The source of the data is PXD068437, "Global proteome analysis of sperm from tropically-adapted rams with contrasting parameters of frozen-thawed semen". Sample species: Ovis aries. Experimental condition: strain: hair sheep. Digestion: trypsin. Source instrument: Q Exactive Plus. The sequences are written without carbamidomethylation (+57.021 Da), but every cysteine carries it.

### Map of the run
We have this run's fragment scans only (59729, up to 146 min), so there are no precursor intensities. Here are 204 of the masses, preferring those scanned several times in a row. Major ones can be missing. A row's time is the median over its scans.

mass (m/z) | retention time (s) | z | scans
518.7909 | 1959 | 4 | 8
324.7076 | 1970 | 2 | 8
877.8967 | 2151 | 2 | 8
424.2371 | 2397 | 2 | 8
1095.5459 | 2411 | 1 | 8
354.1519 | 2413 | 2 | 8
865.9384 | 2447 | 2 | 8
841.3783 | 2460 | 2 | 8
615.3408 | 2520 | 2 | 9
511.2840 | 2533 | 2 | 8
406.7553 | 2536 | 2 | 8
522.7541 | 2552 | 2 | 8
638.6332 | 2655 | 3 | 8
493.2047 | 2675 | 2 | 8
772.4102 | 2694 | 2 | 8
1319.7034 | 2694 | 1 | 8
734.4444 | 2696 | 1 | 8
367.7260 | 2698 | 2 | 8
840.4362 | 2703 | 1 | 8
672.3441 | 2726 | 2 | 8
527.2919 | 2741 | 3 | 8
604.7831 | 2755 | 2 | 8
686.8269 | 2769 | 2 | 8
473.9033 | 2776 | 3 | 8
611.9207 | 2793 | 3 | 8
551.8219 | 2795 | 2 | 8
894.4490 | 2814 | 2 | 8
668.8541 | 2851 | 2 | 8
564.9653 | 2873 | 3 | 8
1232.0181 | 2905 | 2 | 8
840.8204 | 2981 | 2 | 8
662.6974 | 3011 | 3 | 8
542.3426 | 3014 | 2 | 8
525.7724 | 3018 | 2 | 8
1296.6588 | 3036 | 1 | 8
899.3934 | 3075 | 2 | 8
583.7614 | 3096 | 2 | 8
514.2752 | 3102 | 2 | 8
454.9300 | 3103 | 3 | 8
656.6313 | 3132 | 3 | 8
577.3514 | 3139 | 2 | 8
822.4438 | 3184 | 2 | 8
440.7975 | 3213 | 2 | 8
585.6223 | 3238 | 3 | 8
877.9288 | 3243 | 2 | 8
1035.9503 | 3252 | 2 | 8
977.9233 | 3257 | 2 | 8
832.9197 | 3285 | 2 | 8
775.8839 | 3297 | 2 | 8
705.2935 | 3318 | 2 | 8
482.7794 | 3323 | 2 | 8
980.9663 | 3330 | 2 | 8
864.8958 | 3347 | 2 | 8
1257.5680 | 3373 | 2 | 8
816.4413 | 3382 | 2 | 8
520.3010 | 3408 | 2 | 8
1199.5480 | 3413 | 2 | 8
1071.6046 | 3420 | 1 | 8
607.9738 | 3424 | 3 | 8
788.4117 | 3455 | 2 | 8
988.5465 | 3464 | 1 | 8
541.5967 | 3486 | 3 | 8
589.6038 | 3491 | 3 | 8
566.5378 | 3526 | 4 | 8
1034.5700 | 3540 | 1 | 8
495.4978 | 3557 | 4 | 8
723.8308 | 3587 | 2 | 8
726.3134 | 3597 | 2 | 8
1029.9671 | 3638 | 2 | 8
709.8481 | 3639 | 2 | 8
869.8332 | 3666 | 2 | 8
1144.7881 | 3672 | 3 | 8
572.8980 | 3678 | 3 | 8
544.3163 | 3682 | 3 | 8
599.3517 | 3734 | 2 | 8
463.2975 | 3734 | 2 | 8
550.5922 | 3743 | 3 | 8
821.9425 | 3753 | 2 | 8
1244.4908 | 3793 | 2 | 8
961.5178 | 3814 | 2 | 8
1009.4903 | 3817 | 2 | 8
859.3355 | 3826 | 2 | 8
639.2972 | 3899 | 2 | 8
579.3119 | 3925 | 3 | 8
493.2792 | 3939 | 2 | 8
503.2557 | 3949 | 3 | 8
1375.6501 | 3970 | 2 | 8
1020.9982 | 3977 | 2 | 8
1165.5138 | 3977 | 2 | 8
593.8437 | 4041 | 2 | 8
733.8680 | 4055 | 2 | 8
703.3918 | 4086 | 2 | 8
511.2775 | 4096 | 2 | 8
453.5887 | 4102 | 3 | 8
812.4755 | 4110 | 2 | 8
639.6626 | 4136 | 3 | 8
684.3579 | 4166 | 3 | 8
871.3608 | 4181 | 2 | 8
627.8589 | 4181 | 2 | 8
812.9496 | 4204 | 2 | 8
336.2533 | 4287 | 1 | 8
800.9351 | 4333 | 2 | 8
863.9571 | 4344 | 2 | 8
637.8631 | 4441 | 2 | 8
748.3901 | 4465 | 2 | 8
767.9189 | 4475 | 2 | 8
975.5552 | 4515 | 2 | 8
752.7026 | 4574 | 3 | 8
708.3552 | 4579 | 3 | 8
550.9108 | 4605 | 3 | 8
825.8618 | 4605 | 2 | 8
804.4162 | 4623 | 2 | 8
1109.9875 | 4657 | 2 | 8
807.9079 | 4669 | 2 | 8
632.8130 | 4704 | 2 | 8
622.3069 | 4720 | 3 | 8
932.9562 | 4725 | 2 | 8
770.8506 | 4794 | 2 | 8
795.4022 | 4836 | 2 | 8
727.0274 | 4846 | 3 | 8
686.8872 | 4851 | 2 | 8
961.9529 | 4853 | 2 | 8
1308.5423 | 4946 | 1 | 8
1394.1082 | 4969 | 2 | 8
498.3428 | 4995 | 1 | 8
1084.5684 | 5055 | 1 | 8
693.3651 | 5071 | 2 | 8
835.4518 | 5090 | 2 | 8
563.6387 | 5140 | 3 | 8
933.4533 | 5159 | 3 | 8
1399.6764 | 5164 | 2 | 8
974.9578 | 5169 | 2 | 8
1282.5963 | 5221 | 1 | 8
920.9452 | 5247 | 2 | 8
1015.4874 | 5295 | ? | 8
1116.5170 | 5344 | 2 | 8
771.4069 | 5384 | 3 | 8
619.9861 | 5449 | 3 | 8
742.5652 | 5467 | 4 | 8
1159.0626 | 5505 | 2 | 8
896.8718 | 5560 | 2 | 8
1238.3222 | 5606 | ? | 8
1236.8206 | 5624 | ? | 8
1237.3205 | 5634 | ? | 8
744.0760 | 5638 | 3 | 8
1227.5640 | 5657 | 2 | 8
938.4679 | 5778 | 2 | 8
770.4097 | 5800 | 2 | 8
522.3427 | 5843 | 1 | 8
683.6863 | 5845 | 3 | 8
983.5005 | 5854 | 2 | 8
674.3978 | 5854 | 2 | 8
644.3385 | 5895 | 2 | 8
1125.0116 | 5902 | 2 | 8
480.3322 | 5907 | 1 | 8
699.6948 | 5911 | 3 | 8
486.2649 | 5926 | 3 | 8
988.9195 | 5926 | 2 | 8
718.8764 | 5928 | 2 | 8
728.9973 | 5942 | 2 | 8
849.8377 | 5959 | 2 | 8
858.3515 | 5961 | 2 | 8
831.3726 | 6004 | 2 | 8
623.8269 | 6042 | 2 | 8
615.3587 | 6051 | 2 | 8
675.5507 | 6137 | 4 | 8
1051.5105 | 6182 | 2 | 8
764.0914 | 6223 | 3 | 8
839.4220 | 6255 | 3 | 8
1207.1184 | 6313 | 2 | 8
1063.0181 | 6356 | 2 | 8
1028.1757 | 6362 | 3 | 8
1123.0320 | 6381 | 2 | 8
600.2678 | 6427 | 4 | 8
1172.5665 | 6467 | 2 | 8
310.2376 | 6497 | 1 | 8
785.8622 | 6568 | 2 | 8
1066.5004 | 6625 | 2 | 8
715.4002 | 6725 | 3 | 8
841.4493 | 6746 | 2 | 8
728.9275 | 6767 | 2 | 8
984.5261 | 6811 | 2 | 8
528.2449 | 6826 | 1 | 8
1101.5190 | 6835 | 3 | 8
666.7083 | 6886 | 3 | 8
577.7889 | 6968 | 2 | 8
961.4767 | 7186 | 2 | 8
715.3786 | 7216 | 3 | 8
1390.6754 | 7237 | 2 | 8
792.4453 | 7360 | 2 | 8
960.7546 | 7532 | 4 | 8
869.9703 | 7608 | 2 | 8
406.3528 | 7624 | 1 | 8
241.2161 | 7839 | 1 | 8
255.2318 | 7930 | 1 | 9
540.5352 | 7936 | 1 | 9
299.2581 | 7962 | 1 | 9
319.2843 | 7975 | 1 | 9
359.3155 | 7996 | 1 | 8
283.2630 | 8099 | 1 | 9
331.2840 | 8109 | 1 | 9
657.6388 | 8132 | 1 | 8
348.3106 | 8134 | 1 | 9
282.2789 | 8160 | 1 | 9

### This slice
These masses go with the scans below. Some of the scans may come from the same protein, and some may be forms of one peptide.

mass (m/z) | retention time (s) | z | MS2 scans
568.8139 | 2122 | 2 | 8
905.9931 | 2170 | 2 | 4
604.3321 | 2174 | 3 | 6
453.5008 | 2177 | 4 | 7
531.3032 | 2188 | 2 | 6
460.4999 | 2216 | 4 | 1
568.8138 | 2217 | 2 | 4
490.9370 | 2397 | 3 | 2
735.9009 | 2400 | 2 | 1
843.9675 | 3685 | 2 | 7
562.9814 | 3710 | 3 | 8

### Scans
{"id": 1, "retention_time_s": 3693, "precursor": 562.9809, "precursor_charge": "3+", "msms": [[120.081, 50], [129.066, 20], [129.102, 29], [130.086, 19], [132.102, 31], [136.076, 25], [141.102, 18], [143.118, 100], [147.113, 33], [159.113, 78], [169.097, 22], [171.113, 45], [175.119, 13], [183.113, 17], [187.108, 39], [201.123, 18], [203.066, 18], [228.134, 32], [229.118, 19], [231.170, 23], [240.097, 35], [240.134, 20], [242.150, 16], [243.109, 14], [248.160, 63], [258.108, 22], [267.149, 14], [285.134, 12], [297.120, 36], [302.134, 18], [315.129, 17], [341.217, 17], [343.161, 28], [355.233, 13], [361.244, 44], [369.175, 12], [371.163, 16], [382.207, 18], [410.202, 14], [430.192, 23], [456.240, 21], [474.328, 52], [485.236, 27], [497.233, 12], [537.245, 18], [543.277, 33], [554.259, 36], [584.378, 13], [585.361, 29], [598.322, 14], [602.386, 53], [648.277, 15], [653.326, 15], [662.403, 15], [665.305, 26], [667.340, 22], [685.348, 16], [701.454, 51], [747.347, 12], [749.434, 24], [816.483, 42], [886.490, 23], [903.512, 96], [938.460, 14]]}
Fragment ions: 147.113: y(1) +K; 248.160: y(2) +T; 361.244: y(3) +L; 474.328: y(4) +L; 602.386: y(5) +Q; 701.454: y(6) +V; 816.483: y(7) +D; 903.512: y(8) +S; 171.113: b(2) +AV; 485.236: b(5) +EQG; 598.322: b(6) +L; 685.348: b(7) +S; 129.102: y(1)-H2O; 130.086: y(1)-NH3; 584.378: y(5)-H2O; 585.361: y(5)-NH3; 886.490: y(8)-NH3; 410.202: b(4)-H2O; 667.340: b(7)-H2O; 143.118: a(2); 159.113: SV-CO internal; 169.097: SV-H2O internal; 183.113: LS-H2O internal; 187.108: SV internal; 201.123: LS internal; 203.066: SD internal; 228.134: VQ internal; 229.118: VE internal; 240.097: EQ-H2O internal; 242.150: QL internal; 258.108: EQ internal; 297.120: EQG-H2O internal; 302.134: VSD internal; 315.129: EQG internal; 341.217: VQL internal; 343.161: DVQ internal; 355.233: QLL internal; 430.192: SDVQ internal
Possible sequences:
1. AVEQGLSVSDVQLLTK: 99%
Protein: Lipocalin/cytosolic fatty-acid binding domain-containing protein (JEQ12_013376, A0A836A858)

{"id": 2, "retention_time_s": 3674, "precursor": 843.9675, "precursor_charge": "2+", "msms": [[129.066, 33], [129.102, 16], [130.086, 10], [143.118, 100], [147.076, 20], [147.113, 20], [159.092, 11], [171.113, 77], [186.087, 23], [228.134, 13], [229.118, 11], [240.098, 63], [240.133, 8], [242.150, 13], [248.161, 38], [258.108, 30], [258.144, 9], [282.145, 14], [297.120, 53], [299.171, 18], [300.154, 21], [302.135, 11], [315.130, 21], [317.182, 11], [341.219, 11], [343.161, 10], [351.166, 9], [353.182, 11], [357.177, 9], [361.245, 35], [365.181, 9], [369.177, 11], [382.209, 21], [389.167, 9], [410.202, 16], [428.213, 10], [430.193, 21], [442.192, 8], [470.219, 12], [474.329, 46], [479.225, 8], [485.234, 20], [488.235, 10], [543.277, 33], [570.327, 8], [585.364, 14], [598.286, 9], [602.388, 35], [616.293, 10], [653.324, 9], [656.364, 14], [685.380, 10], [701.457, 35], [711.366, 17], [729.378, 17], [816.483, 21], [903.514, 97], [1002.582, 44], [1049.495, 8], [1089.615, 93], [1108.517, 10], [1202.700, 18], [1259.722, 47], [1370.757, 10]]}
The same neutral mass as scan 1, in a different charge state and at about the same time. Recurring here: scan 1's y(1), y(2), y(3), y(4), y(5), y(6), y(7) and y(8).
Fragment ions: 147.113: y(1) +K; 248.161: y(2) +T; 361.245: y(3) +L; 474.329: y(4) +L; 602.388: y(5) +Q; 701.457: y(6) +V; 816.483: y(7) +D; 903.514: y(8) +S; 1002.582: y(9) +V; 1089.615: y(10) +S; 1202.700: y(11) +L; 1259.722: y(12) +G; 171.113: b(2) +AV; 300.154: b(3) +E; 428.213: b(4) +Q; 485.234: b(5) +G; 129.102: y(1)-H2O; 130.086: y(1)-NH3; 585.364: y(5)-NH3; 1370.757: y(13)-NH3; 282.145: b(3)-H2O; 410.202: b(4)-H2O; 143.118: a(2); 186.087: QG internal; 228.134: VQ internal; 229.118: VE internal; 240.098: EQ-H2O internal; 240.133: GLS-H2O internal; 242.150: QL internal; 258.108: EQ internal; 258.144: GLS internal; 297.120: EQG-H2O internal; 299.171: QGL internal; 302.135: VSD internal; 315.130: EQG internal; 341.219: VQL internal; 343.161: DVQ internal; 357.177: VEQ internal; 389.167: SVSD internal; 430.193: SDVQ internal
Possible sequences:
1. AVEQGLSVSDVQLLTK: 99%
Protein: Lipocalin/cytosolic fatty-acid binding domain-containing protein (JEQ12_013376, A0A836A858)

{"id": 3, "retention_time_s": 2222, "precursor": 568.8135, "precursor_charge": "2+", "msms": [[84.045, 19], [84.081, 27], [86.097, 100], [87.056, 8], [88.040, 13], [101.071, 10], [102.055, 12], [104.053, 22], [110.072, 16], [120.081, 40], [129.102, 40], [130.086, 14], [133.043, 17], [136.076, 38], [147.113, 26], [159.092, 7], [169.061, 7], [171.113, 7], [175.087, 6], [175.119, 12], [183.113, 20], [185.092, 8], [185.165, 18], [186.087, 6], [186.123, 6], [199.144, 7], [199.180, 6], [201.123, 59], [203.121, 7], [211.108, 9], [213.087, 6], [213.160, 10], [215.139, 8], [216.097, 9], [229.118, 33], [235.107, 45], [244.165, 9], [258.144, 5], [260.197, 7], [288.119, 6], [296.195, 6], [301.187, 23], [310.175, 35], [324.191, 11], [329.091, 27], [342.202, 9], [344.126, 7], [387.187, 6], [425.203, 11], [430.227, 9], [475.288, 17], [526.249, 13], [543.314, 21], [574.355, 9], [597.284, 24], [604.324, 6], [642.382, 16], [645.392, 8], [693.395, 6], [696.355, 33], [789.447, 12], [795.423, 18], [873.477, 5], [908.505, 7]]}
Fragment ions: 147.113: y(1) +K; 310.175: y(2) +Y; 425.203: y(3) +D; 526.249: y(4) +T; 597.284: y(5) +A; 696.355: y(6) +V; 795.423: y(7) +V; 908.505: y(8) +I; 229.118: b(2) +EV; 342.202: b(3) +I; 129.102: y(1)-H2O; 130.086: y(1)-NH3; 211.108: b(2)-H2O; 324.191: b(3)-H2O; 102.055: a(1); 201.123: a(2); 171.113: VA internal; 185.165: VI-CO internal; 199.144: VV internal; 213.160: VI internal; 288.119: ATD internal; 387.187: VATD internal; 84.045: imm. E-H2O; 84.081: imm. K-NH3; 86.097: imm. L/I; 88.040: imm. D; 136.076: imm. Y
Possible sequences:
1. EVIVVATDYK: 99%
Protein: Lipocalin/cytosolic fatty-acid binding domain-containing protein (JEQ12_013376, A0A836A858)

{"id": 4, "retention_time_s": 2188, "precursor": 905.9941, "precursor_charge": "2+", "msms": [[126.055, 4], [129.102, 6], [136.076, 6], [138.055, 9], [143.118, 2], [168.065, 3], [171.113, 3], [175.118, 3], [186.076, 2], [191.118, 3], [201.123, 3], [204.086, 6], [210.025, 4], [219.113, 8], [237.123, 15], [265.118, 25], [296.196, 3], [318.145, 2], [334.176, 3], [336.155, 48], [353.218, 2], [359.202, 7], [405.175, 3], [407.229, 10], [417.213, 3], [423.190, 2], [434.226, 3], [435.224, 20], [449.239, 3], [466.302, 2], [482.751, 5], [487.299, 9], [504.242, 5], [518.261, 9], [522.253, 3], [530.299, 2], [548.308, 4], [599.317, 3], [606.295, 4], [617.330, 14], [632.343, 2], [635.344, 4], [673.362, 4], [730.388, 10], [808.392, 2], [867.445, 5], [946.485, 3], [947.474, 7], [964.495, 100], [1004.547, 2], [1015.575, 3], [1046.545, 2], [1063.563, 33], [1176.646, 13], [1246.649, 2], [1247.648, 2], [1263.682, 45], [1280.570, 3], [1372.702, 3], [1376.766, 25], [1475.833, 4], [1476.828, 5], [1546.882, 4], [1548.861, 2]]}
Fragment ions: 175.118: y(1) +R; 359.202: y(3) +PS; 487.299: y(4) +K; 673.362: y(6) +GE; 730.388: y(7) +G; 867.445: y(8) +H; 434.226: y(8)++; 964.495: y(9) +P; 482.751: y(9)++; 1063.563: y(10) +V; 1176.646: y(11) +I; 1263.682: y(12) +S; 632.343: y(12)++; 1376.766: y(13) +I; 1475.833: y(14) +V; 1546.882: y(15) +A; 265.118: b(2) +TY; 336.155: b(3) +A; 435.224: b(4) +V; 548.308: b(5) +I; 635.344: b(6) +S; 599.317: y(5)-NH3; 946.485: y(9)-H2O; 947.474: y(9)-NH3; 1046.545: y(10)-NH3; 1246.649: y(12)-NH3; 318.145: b(3)-H2O; 417.213: b(4)-H2O; 530.299: b(5)-H2O; 617.330: b(6)-H2O; 237.123: a(2); 407.229: a(4); 143.118: AV-CO internal; 171.113: AV internal; 201.123: IS internal; 334.176: YAV internal; 606.295: PHGGEK internal; 136.076: imm. Y; 1247.648: y(12)-NH3 isotope; 1476.828: y(14) isotope
Possible sequences:
1. TYAVISIVPHGGEKPSR: 99%
Protein: Lipocalin/cytosolic fatty-acid binding domain-containing protein (JEQ12_013376, A0A836A858)

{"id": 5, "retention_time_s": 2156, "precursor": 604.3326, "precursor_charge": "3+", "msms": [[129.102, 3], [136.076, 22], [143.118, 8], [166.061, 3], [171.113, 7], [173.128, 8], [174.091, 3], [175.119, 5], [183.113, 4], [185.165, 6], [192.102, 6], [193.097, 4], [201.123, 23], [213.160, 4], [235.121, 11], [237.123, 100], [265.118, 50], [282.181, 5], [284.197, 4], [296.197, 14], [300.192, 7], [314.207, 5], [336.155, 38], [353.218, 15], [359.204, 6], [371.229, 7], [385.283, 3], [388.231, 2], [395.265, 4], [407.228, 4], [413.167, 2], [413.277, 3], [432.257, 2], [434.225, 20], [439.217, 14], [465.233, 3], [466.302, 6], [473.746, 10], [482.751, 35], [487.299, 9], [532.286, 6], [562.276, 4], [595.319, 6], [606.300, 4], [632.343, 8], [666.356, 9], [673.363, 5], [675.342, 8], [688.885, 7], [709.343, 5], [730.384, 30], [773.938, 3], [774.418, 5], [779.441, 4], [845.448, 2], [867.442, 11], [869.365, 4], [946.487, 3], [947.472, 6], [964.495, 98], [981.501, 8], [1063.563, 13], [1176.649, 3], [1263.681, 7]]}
Same neutral mass as scan 4, at another charge. Recurring here: scan 4's y(8), y(8)++, y(9), y(9)++, y(10), y(11), y(12) and y(12)++.
Fragment ions: 175.119: y(1) +R; 359.204: y(3) +PS; 487.299: y(4) +K; 673.363: y(6) +GE; 730.384: y(7) +G; 867.442: y(8) +H; 434.225: y(8)++; 964.495: y(9) +P; 482.751: y(9)++; 1063.563: y(10) +V; 532.286: y(10)++; 1176.649: y(11) +I; 1263.681: y(12) +S; 632.343: y(12)++; 688.885: y(13)++ +I; 773.938: y(15)++ +AV; 265.118: b(2) +TY; 336.155: b(3) +A; 946.487: y(9)-H2O; 947.472: y(9)-NH3; 473.746: y(9)-H2O++; 237.123: a(2); 143.118: AV-CO internal; 171.113: AV internal; 173.128: IS-CO internal; 183.113: IS-H2O internal; 185.165: VI-CO internal; 201.123: IS internal; 213.160: VI internal; 235.121: PH internal; 282.181: VIS-H2O internal; 284.197: AVI internal; 296.197: ISI-H2O internal; 300.192: VIS internal; 314.207: ISI internal; 371.229: AVIS internal; 413.277: VISI internal; 606.300: PHGGEK internal; 136.076: imm. Y
Possible sequences:
1. TYAVISIVPHGGEKPSR: 99%
Protein: Lipocalin/cytosolic fatty-acid binding domain-containing protein (JEQ12_013376, A0A836A858)

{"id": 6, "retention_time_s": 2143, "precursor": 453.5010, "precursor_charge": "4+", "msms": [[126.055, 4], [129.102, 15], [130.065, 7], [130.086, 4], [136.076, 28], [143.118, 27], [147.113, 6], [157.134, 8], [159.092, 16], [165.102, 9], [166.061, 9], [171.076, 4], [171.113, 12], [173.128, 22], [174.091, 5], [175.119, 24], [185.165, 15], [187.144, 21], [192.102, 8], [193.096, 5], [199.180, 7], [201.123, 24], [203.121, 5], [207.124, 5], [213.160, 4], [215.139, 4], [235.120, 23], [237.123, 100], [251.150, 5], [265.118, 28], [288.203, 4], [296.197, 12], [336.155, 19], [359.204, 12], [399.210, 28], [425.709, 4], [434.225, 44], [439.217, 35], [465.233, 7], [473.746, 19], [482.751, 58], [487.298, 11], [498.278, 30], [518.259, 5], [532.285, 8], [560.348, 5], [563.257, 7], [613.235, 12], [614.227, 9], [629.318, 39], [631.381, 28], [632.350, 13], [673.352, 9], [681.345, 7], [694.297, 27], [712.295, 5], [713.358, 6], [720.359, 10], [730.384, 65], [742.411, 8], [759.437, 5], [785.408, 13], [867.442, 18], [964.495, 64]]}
Same neutral mass as scan 5, at another charge and at about the same time. The peaks in common include that scan's y(4), y(7), y(8), y(8)++, y(9), y(9)++, y(10)++ and y(12)++.
Fragment ions: 175.119: y(1) +R; 359.204: y(3) +PS; 487.298: y(4) +K; 730.384: y(7) +GGE; 867.442: y(8) +H; 434.225: y(8)++; 964.495: y(9) +P; 482.751: y(9)++; 532.285: y(10)++ +V; 632.350: y(12)++ +SI; 265.118: b(2) +TY; 336.155: b(3) +A; 713.358: y(7)-NH3; 425.709: y(8)-NH3++; 473.746: y(9)-H2O++; 237.123: a(2); 143.118: AV-CO internal; 171.113: AV internal; 173.128: IS-CO internal; 185.165: VI-CO internal; 201.123: IS internal; 207.124: PH-CO internal; 213.160: VI internal; 235.120: PH internal; 136.076: imm. Y
Possible sequences:
1. TYAVISIVPHGGEKPSR: 99%
Protein: Lipocalin/cytosolic fatty-acid binding domain-containing protein (JEQ12_013376, A0A836A858)

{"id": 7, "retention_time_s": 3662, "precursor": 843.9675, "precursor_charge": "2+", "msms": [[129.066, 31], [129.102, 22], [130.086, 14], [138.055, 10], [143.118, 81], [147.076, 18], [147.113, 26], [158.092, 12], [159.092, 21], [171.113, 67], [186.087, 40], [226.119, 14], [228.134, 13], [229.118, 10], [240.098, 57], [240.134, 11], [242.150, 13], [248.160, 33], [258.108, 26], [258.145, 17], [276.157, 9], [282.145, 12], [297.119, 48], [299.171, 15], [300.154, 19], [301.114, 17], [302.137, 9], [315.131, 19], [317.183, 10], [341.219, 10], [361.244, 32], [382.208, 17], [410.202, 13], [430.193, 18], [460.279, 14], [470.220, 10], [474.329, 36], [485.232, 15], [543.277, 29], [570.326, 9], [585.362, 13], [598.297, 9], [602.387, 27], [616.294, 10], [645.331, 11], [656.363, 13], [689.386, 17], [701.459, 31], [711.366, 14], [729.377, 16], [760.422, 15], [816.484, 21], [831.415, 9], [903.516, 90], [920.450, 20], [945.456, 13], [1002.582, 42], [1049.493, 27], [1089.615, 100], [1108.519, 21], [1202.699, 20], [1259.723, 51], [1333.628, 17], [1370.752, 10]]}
The same precursor as scan 2 and at about the same time. Shared peaks include that scan's y(5), y(6), y(7), y(8), y(9), y(10), y(11) and y(12).
Fragment ions: 147.113: y(1) +K; 248.160: y(2) +T; 361.244: y(3) +L; 474.329: y(4) +L; 602.387: y(5) +Q; 701.459: y(6) +V; 816.484: y(7) +D; 903.516: y(8) +S; 1002.582: y(9) +V; 1089.615: y(10) +S; 1202.699: y(11) +L; 1259.723: y(12) +G; 171.113: b(2) +AV; 300.154: b(3) +E; 485.232: b(5) +QG; 129.102: y(1)-H2O; 130.086: y(1)-NH3; 585.362: y(5)-NH3; 1370.752: y(13)-NH3; 282.145: b(3)-H2O; 410.202: b(4)-H2O; 143.118: a(2); 158.092: QG-CO internal; 186.087: QG internal; 228.134: VQ internal; 229.118: VE internal; 240.098: EQ-H2O internal; 240.134: GLS-H2O internal; 242.150: QL internal; 258.108: EQ internal; 258.145: GLS internal; 297.119: EQG-H2O internal; 299.171: QGL internal; 302.137: VSD internal; 315.131: EQG internal; 341.219: VQL internal; 430.193: SDVQ internal
Possible sequences:
1. AVEQGLSVSDVQLLTK: 99%
Protein: Lipocalin/cytosolic fatty-acid binding domain-containing protein (JEQ12_013376, A0A836A858)

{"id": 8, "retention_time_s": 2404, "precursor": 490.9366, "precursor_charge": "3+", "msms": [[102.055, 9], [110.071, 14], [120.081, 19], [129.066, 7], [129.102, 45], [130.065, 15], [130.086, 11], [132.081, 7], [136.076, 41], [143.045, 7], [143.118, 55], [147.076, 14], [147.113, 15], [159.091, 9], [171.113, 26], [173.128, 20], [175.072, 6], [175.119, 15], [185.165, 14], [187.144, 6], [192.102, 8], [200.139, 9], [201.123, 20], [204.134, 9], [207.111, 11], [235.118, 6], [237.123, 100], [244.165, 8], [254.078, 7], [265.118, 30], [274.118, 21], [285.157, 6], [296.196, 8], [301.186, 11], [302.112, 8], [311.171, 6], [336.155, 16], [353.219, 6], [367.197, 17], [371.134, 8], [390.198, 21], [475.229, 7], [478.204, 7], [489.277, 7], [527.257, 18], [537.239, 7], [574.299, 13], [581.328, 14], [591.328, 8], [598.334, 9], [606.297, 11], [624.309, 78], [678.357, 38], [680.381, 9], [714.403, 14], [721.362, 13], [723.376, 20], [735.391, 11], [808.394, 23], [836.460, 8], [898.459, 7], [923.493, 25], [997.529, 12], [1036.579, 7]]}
Relative to scan 4, the neutral mass is about 340.19 Da lighter. Shared peaks include that scan's b(2) and b(3). Moved by the same mass: scan 4's y(4) to 147.113 (y(1) here), y(7) to 390.198 (y(4) here), y(8) to 527.257 (y(5) here), y(9) to 624.309 (y(6) here), y(10) to 723.376 (y(7) here).
Fragment ions: 147.113: y(1) +K; 390.198: y(4) +GGE; 527.257: y(5) +H; 624.309: y(6) +P; 723.376: y(7) +V; 836.460: y(8) +I; 923.493: y(9) +S; 1036.579: y(10) +I; 265.118: b(2) +TY; 336.155: b(3) +A; 129.102: y(1)-H2O; 130.086: y(1)-NH3; 606.297: y(6)-H2O; 237.123: a(2); 143.118: AV-CO internal; 171.113: AV internal; 173.128: IS-CO internal; 201.123: IS internal; 235.118: PH internal; 478.204: PHGGE internal; 102.055: imm. E; 110.071: imm. H; 136.076: imm. Y
Possible sequences:
1. TYAVISIVPHGGEK: 99%
Protein: Lipocalin/cytosolic fatty-acid binding domain-containing protein (JEQ12_013376, A0A836A858)

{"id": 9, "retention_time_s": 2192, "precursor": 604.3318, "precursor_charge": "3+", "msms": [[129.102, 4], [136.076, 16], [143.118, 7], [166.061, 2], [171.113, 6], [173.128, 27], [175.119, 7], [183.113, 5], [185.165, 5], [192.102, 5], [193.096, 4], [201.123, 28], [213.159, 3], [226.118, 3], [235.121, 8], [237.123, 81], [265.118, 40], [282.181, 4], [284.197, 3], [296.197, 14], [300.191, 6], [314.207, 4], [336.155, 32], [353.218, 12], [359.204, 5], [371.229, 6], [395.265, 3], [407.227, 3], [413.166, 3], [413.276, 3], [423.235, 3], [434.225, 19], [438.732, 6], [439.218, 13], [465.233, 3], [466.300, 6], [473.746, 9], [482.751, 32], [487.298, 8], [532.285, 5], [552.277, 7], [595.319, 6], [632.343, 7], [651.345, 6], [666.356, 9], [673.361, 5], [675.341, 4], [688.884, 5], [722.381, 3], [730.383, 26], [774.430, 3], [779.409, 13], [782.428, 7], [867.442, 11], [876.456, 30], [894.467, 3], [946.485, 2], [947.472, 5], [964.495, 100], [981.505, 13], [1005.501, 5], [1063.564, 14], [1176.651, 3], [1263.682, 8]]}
Same neutral mass as scan 4, in a different charge state and at about the same time. Shared peaks include that scan's y(8), y(8)++, y(9), y(9)++, y(10), y(11), y(12) and y(12)++.
Fragment ions: 175.119: y(1) +R; 359.204: y(3) +PS; 487.298: y(4) +K; 673.361: y(6) +GE; 730.383: y(7) +G; 867.442: y(8) +H; 434.225: y(8)++; 964.495: y(9) +P; 482.751: y(9)++; 1063.564: y(10) +V; 532.285: y(10)++; 1176.651: y(11) +I; 1263.682: y(12) +S; 632.343: y(12)++; 688.884: y(13)++ +I; 265.118: b(2) +TY; 336.155: b(3) +A; 946.485: y(9)-H2O; 947.472: y(9)-NH3; 473.746: y(9)-H2O++; 237.123: a(2); 143.118: AV-CO internal; 171.113: AV internal; 173.128: IS-CO internal; 183.113: IS-H2O internal; 185.165: VI-CO internal; 201.123: IS internal; 213.159: VI internal; 235.121: PH internal; 282.181: VIS-H2O internal; 284.197: AVI internal; 296.197: ISI-H2O internal; 300.191: VIS internal; 314.207: ISI internal; 371.229: AVIS internal; 413.276: VISI internal; 136.076: imm. Y
Possible sequences:
1. TYAVISIVPHGGEKPSR: 99%
Protein: Lipocalin/cytosolic fatty-acid binding domain-containing protein (JEQ12_013376, A0A836A858)

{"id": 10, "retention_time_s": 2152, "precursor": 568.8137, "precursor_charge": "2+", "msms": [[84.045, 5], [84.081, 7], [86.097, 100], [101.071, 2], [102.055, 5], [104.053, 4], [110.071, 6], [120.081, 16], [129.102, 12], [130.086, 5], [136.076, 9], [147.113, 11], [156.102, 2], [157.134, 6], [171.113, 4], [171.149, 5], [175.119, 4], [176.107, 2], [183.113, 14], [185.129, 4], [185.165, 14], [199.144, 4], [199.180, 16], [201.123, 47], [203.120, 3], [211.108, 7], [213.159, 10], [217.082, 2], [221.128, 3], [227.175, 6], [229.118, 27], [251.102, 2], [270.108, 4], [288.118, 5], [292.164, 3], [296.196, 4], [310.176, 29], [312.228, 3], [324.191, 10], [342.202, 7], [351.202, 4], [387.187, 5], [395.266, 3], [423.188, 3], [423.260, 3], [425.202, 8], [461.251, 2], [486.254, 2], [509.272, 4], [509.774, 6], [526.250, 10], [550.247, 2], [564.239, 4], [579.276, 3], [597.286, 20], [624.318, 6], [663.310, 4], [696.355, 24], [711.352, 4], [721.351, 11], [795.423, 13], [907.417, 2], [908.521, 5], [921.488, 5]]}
The same precursor as scan 3. Recurring here: scan 3's b(3), y(1), y(2), y(3), y(4), y(5), y(6) and y(7).
Fragment ions: 147.113: y(1) +K; 310.176: y(2) +Y; 425.202: y(3) +D; 526.250: y(4) +T; 597.286: y(5) +A; 696.355: y(6) +V; 795.423: y(7) +V; 229.118: b(2) +EV; 342.202: b(3) +I; 129.102: y(1)-H2O; 130.086: y(1)-NH3; 292.164: y(2)-H2O; 579.276: y(5)-H2O; 211.108: b(2)-H2O; 324.191: b(3)-H2O; 423.260: b(4)-H2O; 102.055: a(1); 201.123: a(2); 171.113: VA internal; 171.149: VV-CO internal; 185.165: VI-CO internal; 199.144: VV internal; 213.159: VI internal; 217.082: TD internal; 270.108: ATD-H2O internal; 288.118: ATD internal; 312.228: VIV internal; 387.187: VATD internal; 84.045: imm. E-H2O; 84.081: imm. K-NH3; 86.097: imm. L/I; 136.076: imm. Y
Possible sequences:
1. EVIVVATDYK: 99%
Protein: Lipocalin/cytosolic fatty-acid binding domain-containing protein (JEQ12_013376, A0A836A858)

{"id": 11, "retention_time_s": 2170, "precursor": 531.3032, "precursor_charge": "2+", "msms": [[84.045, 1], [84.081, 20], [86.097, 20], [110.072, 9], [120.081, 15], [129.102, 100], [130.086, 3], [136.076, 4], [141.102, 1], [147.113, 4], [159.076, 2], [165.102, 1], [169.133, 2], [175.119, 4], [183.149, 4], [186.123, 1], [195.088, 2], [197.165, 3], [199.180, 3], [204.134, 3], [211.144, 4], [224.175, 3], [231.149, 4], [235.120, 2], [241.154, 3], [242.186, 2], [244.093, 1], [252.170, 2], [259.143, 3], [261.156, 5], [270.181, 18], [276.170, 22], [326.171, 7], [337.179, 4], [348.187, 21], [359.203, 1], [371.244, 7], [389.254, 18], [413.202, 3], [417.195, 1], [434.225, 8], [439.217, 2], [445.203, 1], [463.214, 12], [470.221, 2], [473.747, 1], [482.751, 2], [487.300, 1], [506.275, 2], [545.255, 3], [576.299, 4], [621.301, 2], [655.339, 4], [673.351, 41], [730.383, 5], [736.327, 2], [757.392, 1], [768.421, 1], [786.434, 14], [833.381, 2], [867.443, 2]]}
Fragment ions: 147.113: y(1) +K; 204.134: y(2) +G; 261.156: y(3) +G; 348.187: y(4) +S; 463.214: y(5) +D; 576.299: y(6) +L; 673.351: y(7) +P; 337.179: y(7)++; 786.434: y(8) +L; 276.170: b(2) +FK; 389.254: b(3) +L; 129.102: y(1)-H2O; 130.086: y(1)-NH3; 186.123: y(2)-H2O; 445.203: y(5)-H2O; 655.339: y(7)-H2O; 768.421: y(8)-H2O; 259.143: b(2)-NH3; 371.244: b(3)-H2O; 183.149: LP-CO internal; 211.144: LP internal; 242.186: KL internal; 326.171: PLD internal; 413.202: PLDS internal; 470.221: PLDSG internal; 84.081: imm. K-NH3; 86.097: imm. L/I; 120.081: imm. F
Possible sequences:
1. FKLPLDSGGK: 99%
Protein: Lipocalin/cytosolic fatty-acid binding domain-containing protein (JEQ12_013376, A0A836A858)
Likely also present: LIPDDVMTR (2+, m/z 530.28): 175.119: y(1); 506.275: y(4); 621.301: y(5); 736.327: y(6); 833.381: y(7)

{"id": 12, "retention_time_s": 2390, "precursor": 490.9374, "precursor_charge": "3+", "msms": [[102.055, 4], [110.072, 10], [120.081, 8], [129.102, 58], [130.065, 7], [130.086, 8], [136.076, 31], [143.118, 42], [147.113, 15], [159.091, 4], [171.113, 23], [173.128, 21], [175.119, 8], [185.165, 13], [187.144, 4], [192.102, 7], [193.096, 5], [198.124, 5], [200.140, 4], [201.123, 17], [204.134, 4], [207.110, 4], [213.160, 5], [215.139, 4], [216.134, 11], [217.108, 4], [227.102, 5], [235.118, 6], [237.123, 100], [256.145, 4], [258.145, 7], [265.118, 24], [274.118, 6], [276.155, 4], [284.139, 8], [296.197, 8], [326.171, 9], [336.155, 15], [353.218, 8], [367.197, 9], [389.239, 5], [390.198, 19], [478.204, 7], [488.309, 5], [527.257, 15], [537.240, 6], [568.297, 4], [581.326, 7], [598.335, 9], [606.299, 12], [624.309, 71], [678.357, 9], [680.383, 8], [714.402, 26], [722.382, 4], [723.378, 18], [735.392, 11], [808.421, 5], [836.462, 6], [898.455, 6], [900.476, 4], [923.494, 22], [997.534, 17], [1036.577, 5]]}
Same precursor as scan 8 and at about the same time. The peaks in common include that scan's y(1), y(4), y(5), y(6), y(7), y(8), y(9) and y(10).
Fragment ions: 147.113: y(1) +K; 276.155: y(2) +E; 390.198: y(4) +GG; 527.257: y(5) +H; 624.309: y(6) +P; 723.378: y(7) +V; 836.462: y(8) +I; 923.494: y(9) +S; 1036.577: y(10) +I; 265.118: b(2) +TY; 336.155: b(3) +A; 129.102: y(1)-H2O; 130.086: y(1)-NH3; 258.145: y(2)-H2O; 606.299: y(6)-H2O; 237.123: a(2); 143.118: AV-CO internal; 171.113: AV internal; 173.128: IS-CO internal; 185.165: VI-CO internal; 201.123: IS internal; 213.160: VI internal; 235.118: PH internal; 478.204: PHGGE internal; 102.055: imm. E; 110.072: imm. H; 136.076: imm. Y
Possible sequences:
1. TYAVISIVPHGGEK: 99%
Protein: Lipocalin/cytosolic fatty-acid binding domain-containing protein (JEQ12_013376, A0A836A858)

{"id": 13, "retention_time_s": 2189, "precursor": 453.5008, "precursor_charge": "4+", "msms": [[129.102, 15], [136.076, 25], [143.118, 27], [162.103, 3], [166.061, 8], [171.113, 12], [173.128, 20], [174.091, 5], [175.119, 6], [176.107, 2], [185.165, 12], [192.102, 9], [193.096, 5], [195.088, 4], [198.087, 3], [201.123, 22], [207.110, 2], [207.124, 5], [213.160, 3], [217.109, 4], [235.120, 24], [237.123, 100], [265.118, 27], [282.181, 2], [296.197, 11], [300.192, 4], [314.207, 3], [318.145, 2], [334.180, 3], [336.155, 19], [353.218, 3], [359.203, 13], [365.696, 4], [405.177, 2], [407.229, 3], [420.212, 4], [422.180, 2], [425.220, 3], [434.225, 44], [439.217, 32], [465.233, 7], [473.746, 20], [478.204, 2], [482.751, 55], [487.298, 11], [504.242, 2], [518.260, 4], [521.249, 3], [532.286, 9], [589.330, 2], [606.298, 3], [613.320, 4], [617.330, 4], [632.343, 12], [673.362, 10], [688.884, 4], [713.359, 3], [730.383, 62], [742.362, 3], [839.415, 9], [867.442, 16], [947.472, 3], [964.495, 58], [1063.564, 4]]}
Same neutral mass as scan 4, in a different charge state and at about the same time. The peaks in common include scan 4's y(6), y(7), y(8), y(8)++, y(9), y(9)++, y(10) and y(12)++.
Fragment ions: 175.119: y(1) +R; 359.203: y(3) +PS; 487.298: y(4) +K; 673.362: y(6) +GE; 730.383: y(7) +G; 365.696: y(7)++; 867.442: y(8) +H; 434.225: y(8)++; 964.495: y(9) +P; 482.751: y(9)++; 1063.564: y(10) +V; 532.286: y(10)++; 632.343: y(12)++ +SI; 688.884: y(13)++ +I; 265.118: b(2) +TY; 336.155: b(3) +A; 713.359: y(7)-NH3; 425.220: y(8)-H2O++; 947.472: y(9)-NH3; 473.746: y(9)-H2O++; 318.145: b(3)-H2O; 617.330: b(6)-H2O; 237.123: a(2); 143.118: AV-CO internal; 171.113: AV internal; 173.128: IS-CO internal; 185.165: VI-CO internal; 195.088: HG internal; 201.123: IS internal; 207.124: PH-CO internal; 213.160: VI internal; 235.120: PH internal; 282.181: VIS-H2O internal; 296.197: ISI-H2O internal; 300.192: VIS internal; 314.207: ISI internal; 478.204: PHGGE internal; 606.298: PHGGEK internal; 136.076: imm. Y
Possible sequences:
1. TYAVISIVPHGGEKPSR: 99%
Protein: Lipocalin/cytosolic fatty-acid binding domain-containing protein (JEQ12_013376, A0A836A858)

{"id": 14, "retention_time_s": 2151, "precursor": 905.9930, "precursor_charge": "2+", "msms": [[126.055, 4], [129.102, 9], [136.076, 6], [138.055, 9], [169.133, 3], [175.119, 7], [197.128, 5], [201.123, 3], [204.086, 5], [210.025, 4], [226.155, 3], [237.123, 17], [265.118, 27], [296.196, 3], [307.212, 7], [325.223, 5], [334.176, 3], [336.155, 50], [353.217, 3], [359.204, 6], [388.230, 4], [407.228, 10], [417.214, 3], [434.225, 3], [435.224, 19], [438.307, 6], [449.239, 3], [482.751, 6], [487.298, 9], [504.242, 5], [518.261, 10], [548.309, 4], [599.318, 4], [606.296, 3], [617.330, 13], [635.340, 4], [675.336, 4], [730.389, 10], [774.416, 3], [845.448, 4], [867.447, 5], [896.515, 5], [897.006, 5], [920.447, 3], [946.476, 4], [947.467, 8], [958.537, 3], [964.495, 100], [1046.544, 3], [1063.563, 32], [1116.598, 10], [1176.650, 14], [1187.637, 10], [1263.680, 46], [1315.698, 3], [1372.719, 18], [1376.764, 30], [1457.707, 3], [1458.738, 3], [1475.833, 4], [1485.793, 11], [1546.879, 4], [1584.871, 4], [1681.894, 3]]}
The same neutral mass as scan 9, at another charge. The peaks in common include that scan's y(7), y(8), y(8)++, y(9), y(9)++, y(10), y(11) and y(12).
Fragment ions: 175.119: y(1) +R; 359.204: y(3) +PS; 487.298: y(4) +K; 730.389: y(7) +GGE; 867.447: y(8) +H; 434.225: y(8)++; 964.495: y(9) +P; 482.751: y(9)++; 1063.563: y(10) +V; 1176.650: y(11) +I; 1263.680: y(12) +S; 1376.764: y(13) +I; 1475.833: y(14) +V; 1546.879: y(15) +A; 265.118: b(2) +TY; 336.155: b(3) +A; 435.224: b(4) +V; 548.309: b(5) +I; 635.340: b(6) +S; 599.318: y(5)-NH3; 946.476: y(9)-H2O; 947.467: y(9)-NH3; 1046.544: y(10)-NH3; 417.214: b(4)-H2O; 617.330: b(6)-H2O; 237.123: a(2); 407.228: a(4); 169.133: VP-CO internal; 197.128: VP internal; 201.123: IS internal; 334.176: YAV internal; 606.296: PHGGEK internal; 136.076: imm. Y
Possible sequences:
1. TYAVISIVPHGGEKPSR: 99%
Protein: Lipocalin/cytosolic fatty-acid binding domain-containing protein (JEQ12_013376, A0A836A858)
Likely also present: KPVLGQAGTLAVGTEGGVR (2+, m/z 905.51): 226.155: b(2); 325.223: b(3); 388.230: y(4); 438.307: b(4); 845.448: y(9); 958.537: y(10); 1116.598: y(12); 1187.637: y(13); 1315.698: y(14); 1372.719: y(15); 1485.793: y(16); 1584.871: y(17)

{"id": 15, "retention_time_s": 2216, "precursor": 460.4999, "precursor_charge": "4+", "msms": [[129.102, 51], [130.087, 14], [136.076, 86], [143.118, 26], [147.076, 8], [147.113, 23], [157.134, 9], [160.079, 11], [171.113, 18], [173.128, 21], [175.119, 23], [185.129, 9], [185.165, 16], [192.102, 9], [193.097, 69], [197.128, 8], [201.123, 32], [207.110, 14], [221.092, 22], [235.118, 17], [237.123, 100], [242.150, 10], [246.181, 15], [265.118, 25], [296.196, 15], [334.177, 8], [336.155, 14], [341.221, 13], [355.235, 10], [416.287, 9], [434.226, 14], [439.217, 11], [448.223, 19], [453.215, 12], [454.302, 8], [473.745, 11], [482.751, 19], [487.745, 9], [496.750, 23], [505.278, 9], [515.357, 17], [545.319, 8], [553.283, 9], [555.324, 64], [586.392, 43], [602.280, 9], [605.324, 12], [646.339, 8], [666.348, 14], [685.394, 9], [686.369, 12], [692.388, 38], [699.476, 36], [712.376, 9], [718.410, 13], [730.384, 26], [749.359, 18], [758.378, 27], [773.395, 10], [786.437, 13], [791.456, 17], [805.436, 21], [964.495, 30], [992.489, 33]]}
Fragment ions: 175.119: y(1) +R; 730.384: y(7); 434.226: y(8)++ +H; 964.495: y(9) +P; 482.751: y(9)++; 646.339: y(12)++ +S[Formyl]IV; 265.118: b(2) +TY; 336.155: b(3) +A; 712.376: y(7)-H2O; 473.745: y(9)-H2O++; 237.123: a(2); 334.177: YAV internal; 136.076: imm. Y
Possible sequences:
1. TYAVIS[Formyl]IVPHGGEKPSR: 30%
2. TYAVISIVPHGGEKPS[Formyl]R: 10%
3. other: 60%
Too few site-determining ions to place the modification firmly.
Protein: Lipocalin/cytosolic fatty-acid binding domain-containing protein (JEQ12_013376, A0A836A858), if the peptide is right

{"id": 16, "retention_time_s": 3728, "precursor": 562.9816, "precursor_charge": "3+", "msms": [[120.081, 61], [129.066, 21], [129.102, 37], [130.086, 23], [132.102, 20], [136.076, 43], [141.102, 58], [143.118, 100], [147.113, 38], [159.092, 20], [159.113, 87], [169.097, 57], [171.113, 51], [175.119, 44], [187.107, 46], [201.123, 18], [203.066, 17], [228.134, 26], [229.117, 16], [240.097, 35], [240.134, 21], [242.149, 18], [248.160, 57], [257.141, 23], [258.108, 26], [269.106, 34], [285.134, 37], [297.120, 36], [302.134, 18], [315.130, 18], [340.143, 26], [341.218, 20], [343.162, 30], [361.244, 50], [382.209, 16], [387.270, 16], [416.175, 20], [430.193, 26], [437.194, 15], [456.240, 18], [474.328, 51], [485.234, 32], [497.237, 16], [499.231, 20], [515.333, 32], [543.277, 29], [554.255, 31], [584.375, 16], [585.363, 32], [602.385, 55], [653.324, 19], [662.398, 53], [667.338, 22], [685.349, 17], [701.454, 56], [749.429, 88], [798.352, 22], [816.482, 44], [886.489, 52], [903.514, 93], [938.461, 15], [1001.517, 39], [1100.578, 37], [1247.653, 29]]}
Same precursor as scan 1. The peaks in common include scan 1's y(1), y(2), y(3), y(4), y(5), y(6), y(7) and y(8).
Fragment ions: 147.113: y(1) +K; 248.160: y(2) +T; 361.244: y(3) +L; 474.328: y(4) +L; 602.385: y(5) +Q; 701.454: y(6) +V; 816.482: y(7) +D; 903.514: y(8) +S; 171.113: b(2) +AV; 485.234: b(5) +EQG; 685.349: b(7) +LS; 129.102: y(1)-H2O; 130.086: y(1)-NH3; 584.375: y(5)-H2O; 585.363: y(5)-NH3; 886.489: y(8)-NH3; 667.338: b(7)-H2O; 143.118: a(2); 297.120: EQG-H2O internal; 302.134: VSD internal; 315.130: EQG internal; 341.218: VQL internal; 343.162: DVQ internal; 430.193: SDVQ internal
Possible sequences:
1. AVEQGLSVSDVQLLTK: 99%
Protein: Lipocalin/cytosolic fatty-acid binding domain-containing protein (JEQ12_013376, A0A836A858)

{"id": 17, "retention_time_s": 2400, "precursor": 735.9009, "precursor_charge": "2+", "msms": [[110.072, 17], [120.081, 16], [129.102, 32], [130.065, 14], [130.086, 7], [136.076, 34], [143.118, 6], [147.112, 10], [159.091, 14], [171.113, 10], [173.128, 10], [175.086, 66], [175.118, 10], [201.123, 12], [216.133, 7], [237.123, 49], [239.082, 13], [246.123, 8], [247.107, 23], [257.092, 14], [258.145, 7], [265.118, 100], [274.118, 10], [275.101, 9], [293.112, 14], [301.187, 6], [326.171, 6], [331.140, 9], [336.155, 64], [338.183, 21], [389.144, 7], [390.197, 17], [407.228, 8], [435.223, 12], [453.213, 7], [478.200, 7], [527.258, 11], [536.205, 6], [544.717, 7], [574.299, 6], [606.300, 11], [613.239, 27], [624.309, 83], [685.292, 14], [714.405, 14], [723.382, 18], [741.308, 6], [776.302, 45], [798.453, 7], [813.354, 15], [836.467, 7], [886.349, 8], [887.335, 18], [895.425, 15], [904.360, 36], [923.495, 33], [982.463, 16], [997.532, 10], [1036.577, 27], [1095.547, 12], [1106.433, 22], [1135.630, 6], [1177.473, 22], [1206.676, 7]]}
The same neutral mass as scan 8, at another charge and at about the same time. The peaks in common include that scan's y(1), y(4), y(5), y(6), y(7), y(8), y(9) and y(10).
Fragment ions: 147.112: y(1) +K; 390.197: y(4) +GGE; 527.258: y(5) +H; 624.309: y(6) +P; 723.382: y(7) +V; 836.467: y(8) +I; 923.495: y(9) +S; 1036.577: y(10) +I; 1206.676: y(12) +AV; 265.118: b(2) +TY; 336.155: b(3) +A; 435.223: b(4) +V; 129.102: y(1)-H2O; 130.086: y(1)-NH3; 258.145: y(2)-H2O; 606.300: y(6)-H2O; 247.107: b(2)-H2O; 237.123: a(2); 407.228: a(4); 143.118: AV-CO internal; 171.113: AV internal; 173.128: IS-CO internal; 201.123: IS internal; 478.200: PHGGE internal; 110.072: imm. H; 136.076: imm. Y
Possible sequences:
1. TYAVISIVPHGGEK: 99%
Protein: Lipocalin/cytosolic fatty-acid binding domain-containing protein (JEQ12_013376, A0A836A858)

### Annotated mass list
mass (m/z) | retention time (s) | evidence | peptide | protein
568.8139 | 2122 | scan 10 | EVIVVATDYK | Lipocalin/cytosolic fatty-acid binding domain-containing protein (A0A836A858)
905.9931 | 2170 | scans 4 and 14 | TYAVISIVPHGGEKPSR | Lipocalin/cytosolic fatty-acid binding domain-containing protein (A0A836A858)
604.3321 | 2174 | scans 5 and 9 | TYAVISIVPHGGEKPSR | Lipocalin/cytosolic fatty-acid binding domain-containing protein (A0A836A858)
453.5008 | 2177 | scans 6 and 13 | TYAVISIVPHGGEKPSR | Lipocalin/cytosolic fatty-acid binding domain-containing protein (A0A836A858)
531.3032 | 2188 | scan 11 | FKLPLDSGGK | Lipocalin/cytosolic fatty-acid binding domain-containing protein (A0A836A858)
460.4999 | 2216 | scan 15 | TYAVIS[Formyl]IVPHGGEKPSR (only a guess) | Lipocalin/cytosolic fatty-acid binding domain-containing protein (A0A836A858), if the peptide is right
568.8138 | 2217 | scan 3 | EVIVVATDYK | Lipocalin/cytosolic fatty-acid binding domain-containing protein (A0A836A858)
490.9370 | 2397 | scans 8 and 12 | TYAVISIVPHGGEK | Lipocalin/cytosolic fatty-acid binding domain-containing protein (A0A836A858)
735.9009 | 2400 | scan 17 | TYAVISIVPHGGEK | Lipocalin/cytosolic fatty-acid binding domain-containing protein (A0A836A858)
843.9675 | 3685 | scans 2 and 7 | AVEQGLSVSDVQLLTK | Lipocalin/cytosolic fatty-acid binding domain-containing protein (A0A836A858)
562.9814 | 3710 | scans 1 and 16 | AVEQGLSVSDVQLLTK | Lipocalin/cytosolic fatty-acid binding domain-containing protein (A0A836A858)

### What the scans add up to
- Scans 1, 2, 3, 4, 5, 6, 7, 8, 9, 10, 11, 12, 13, 14, 16 and 17: 5 peptides of Lipocalin/cytosolic fatty-acid binding domain-containing protein (JEQ12_013376, A0A836A858). These scans cover residues 207-243 and 266-281 of its 290 residues. Scan 15 may belong here too.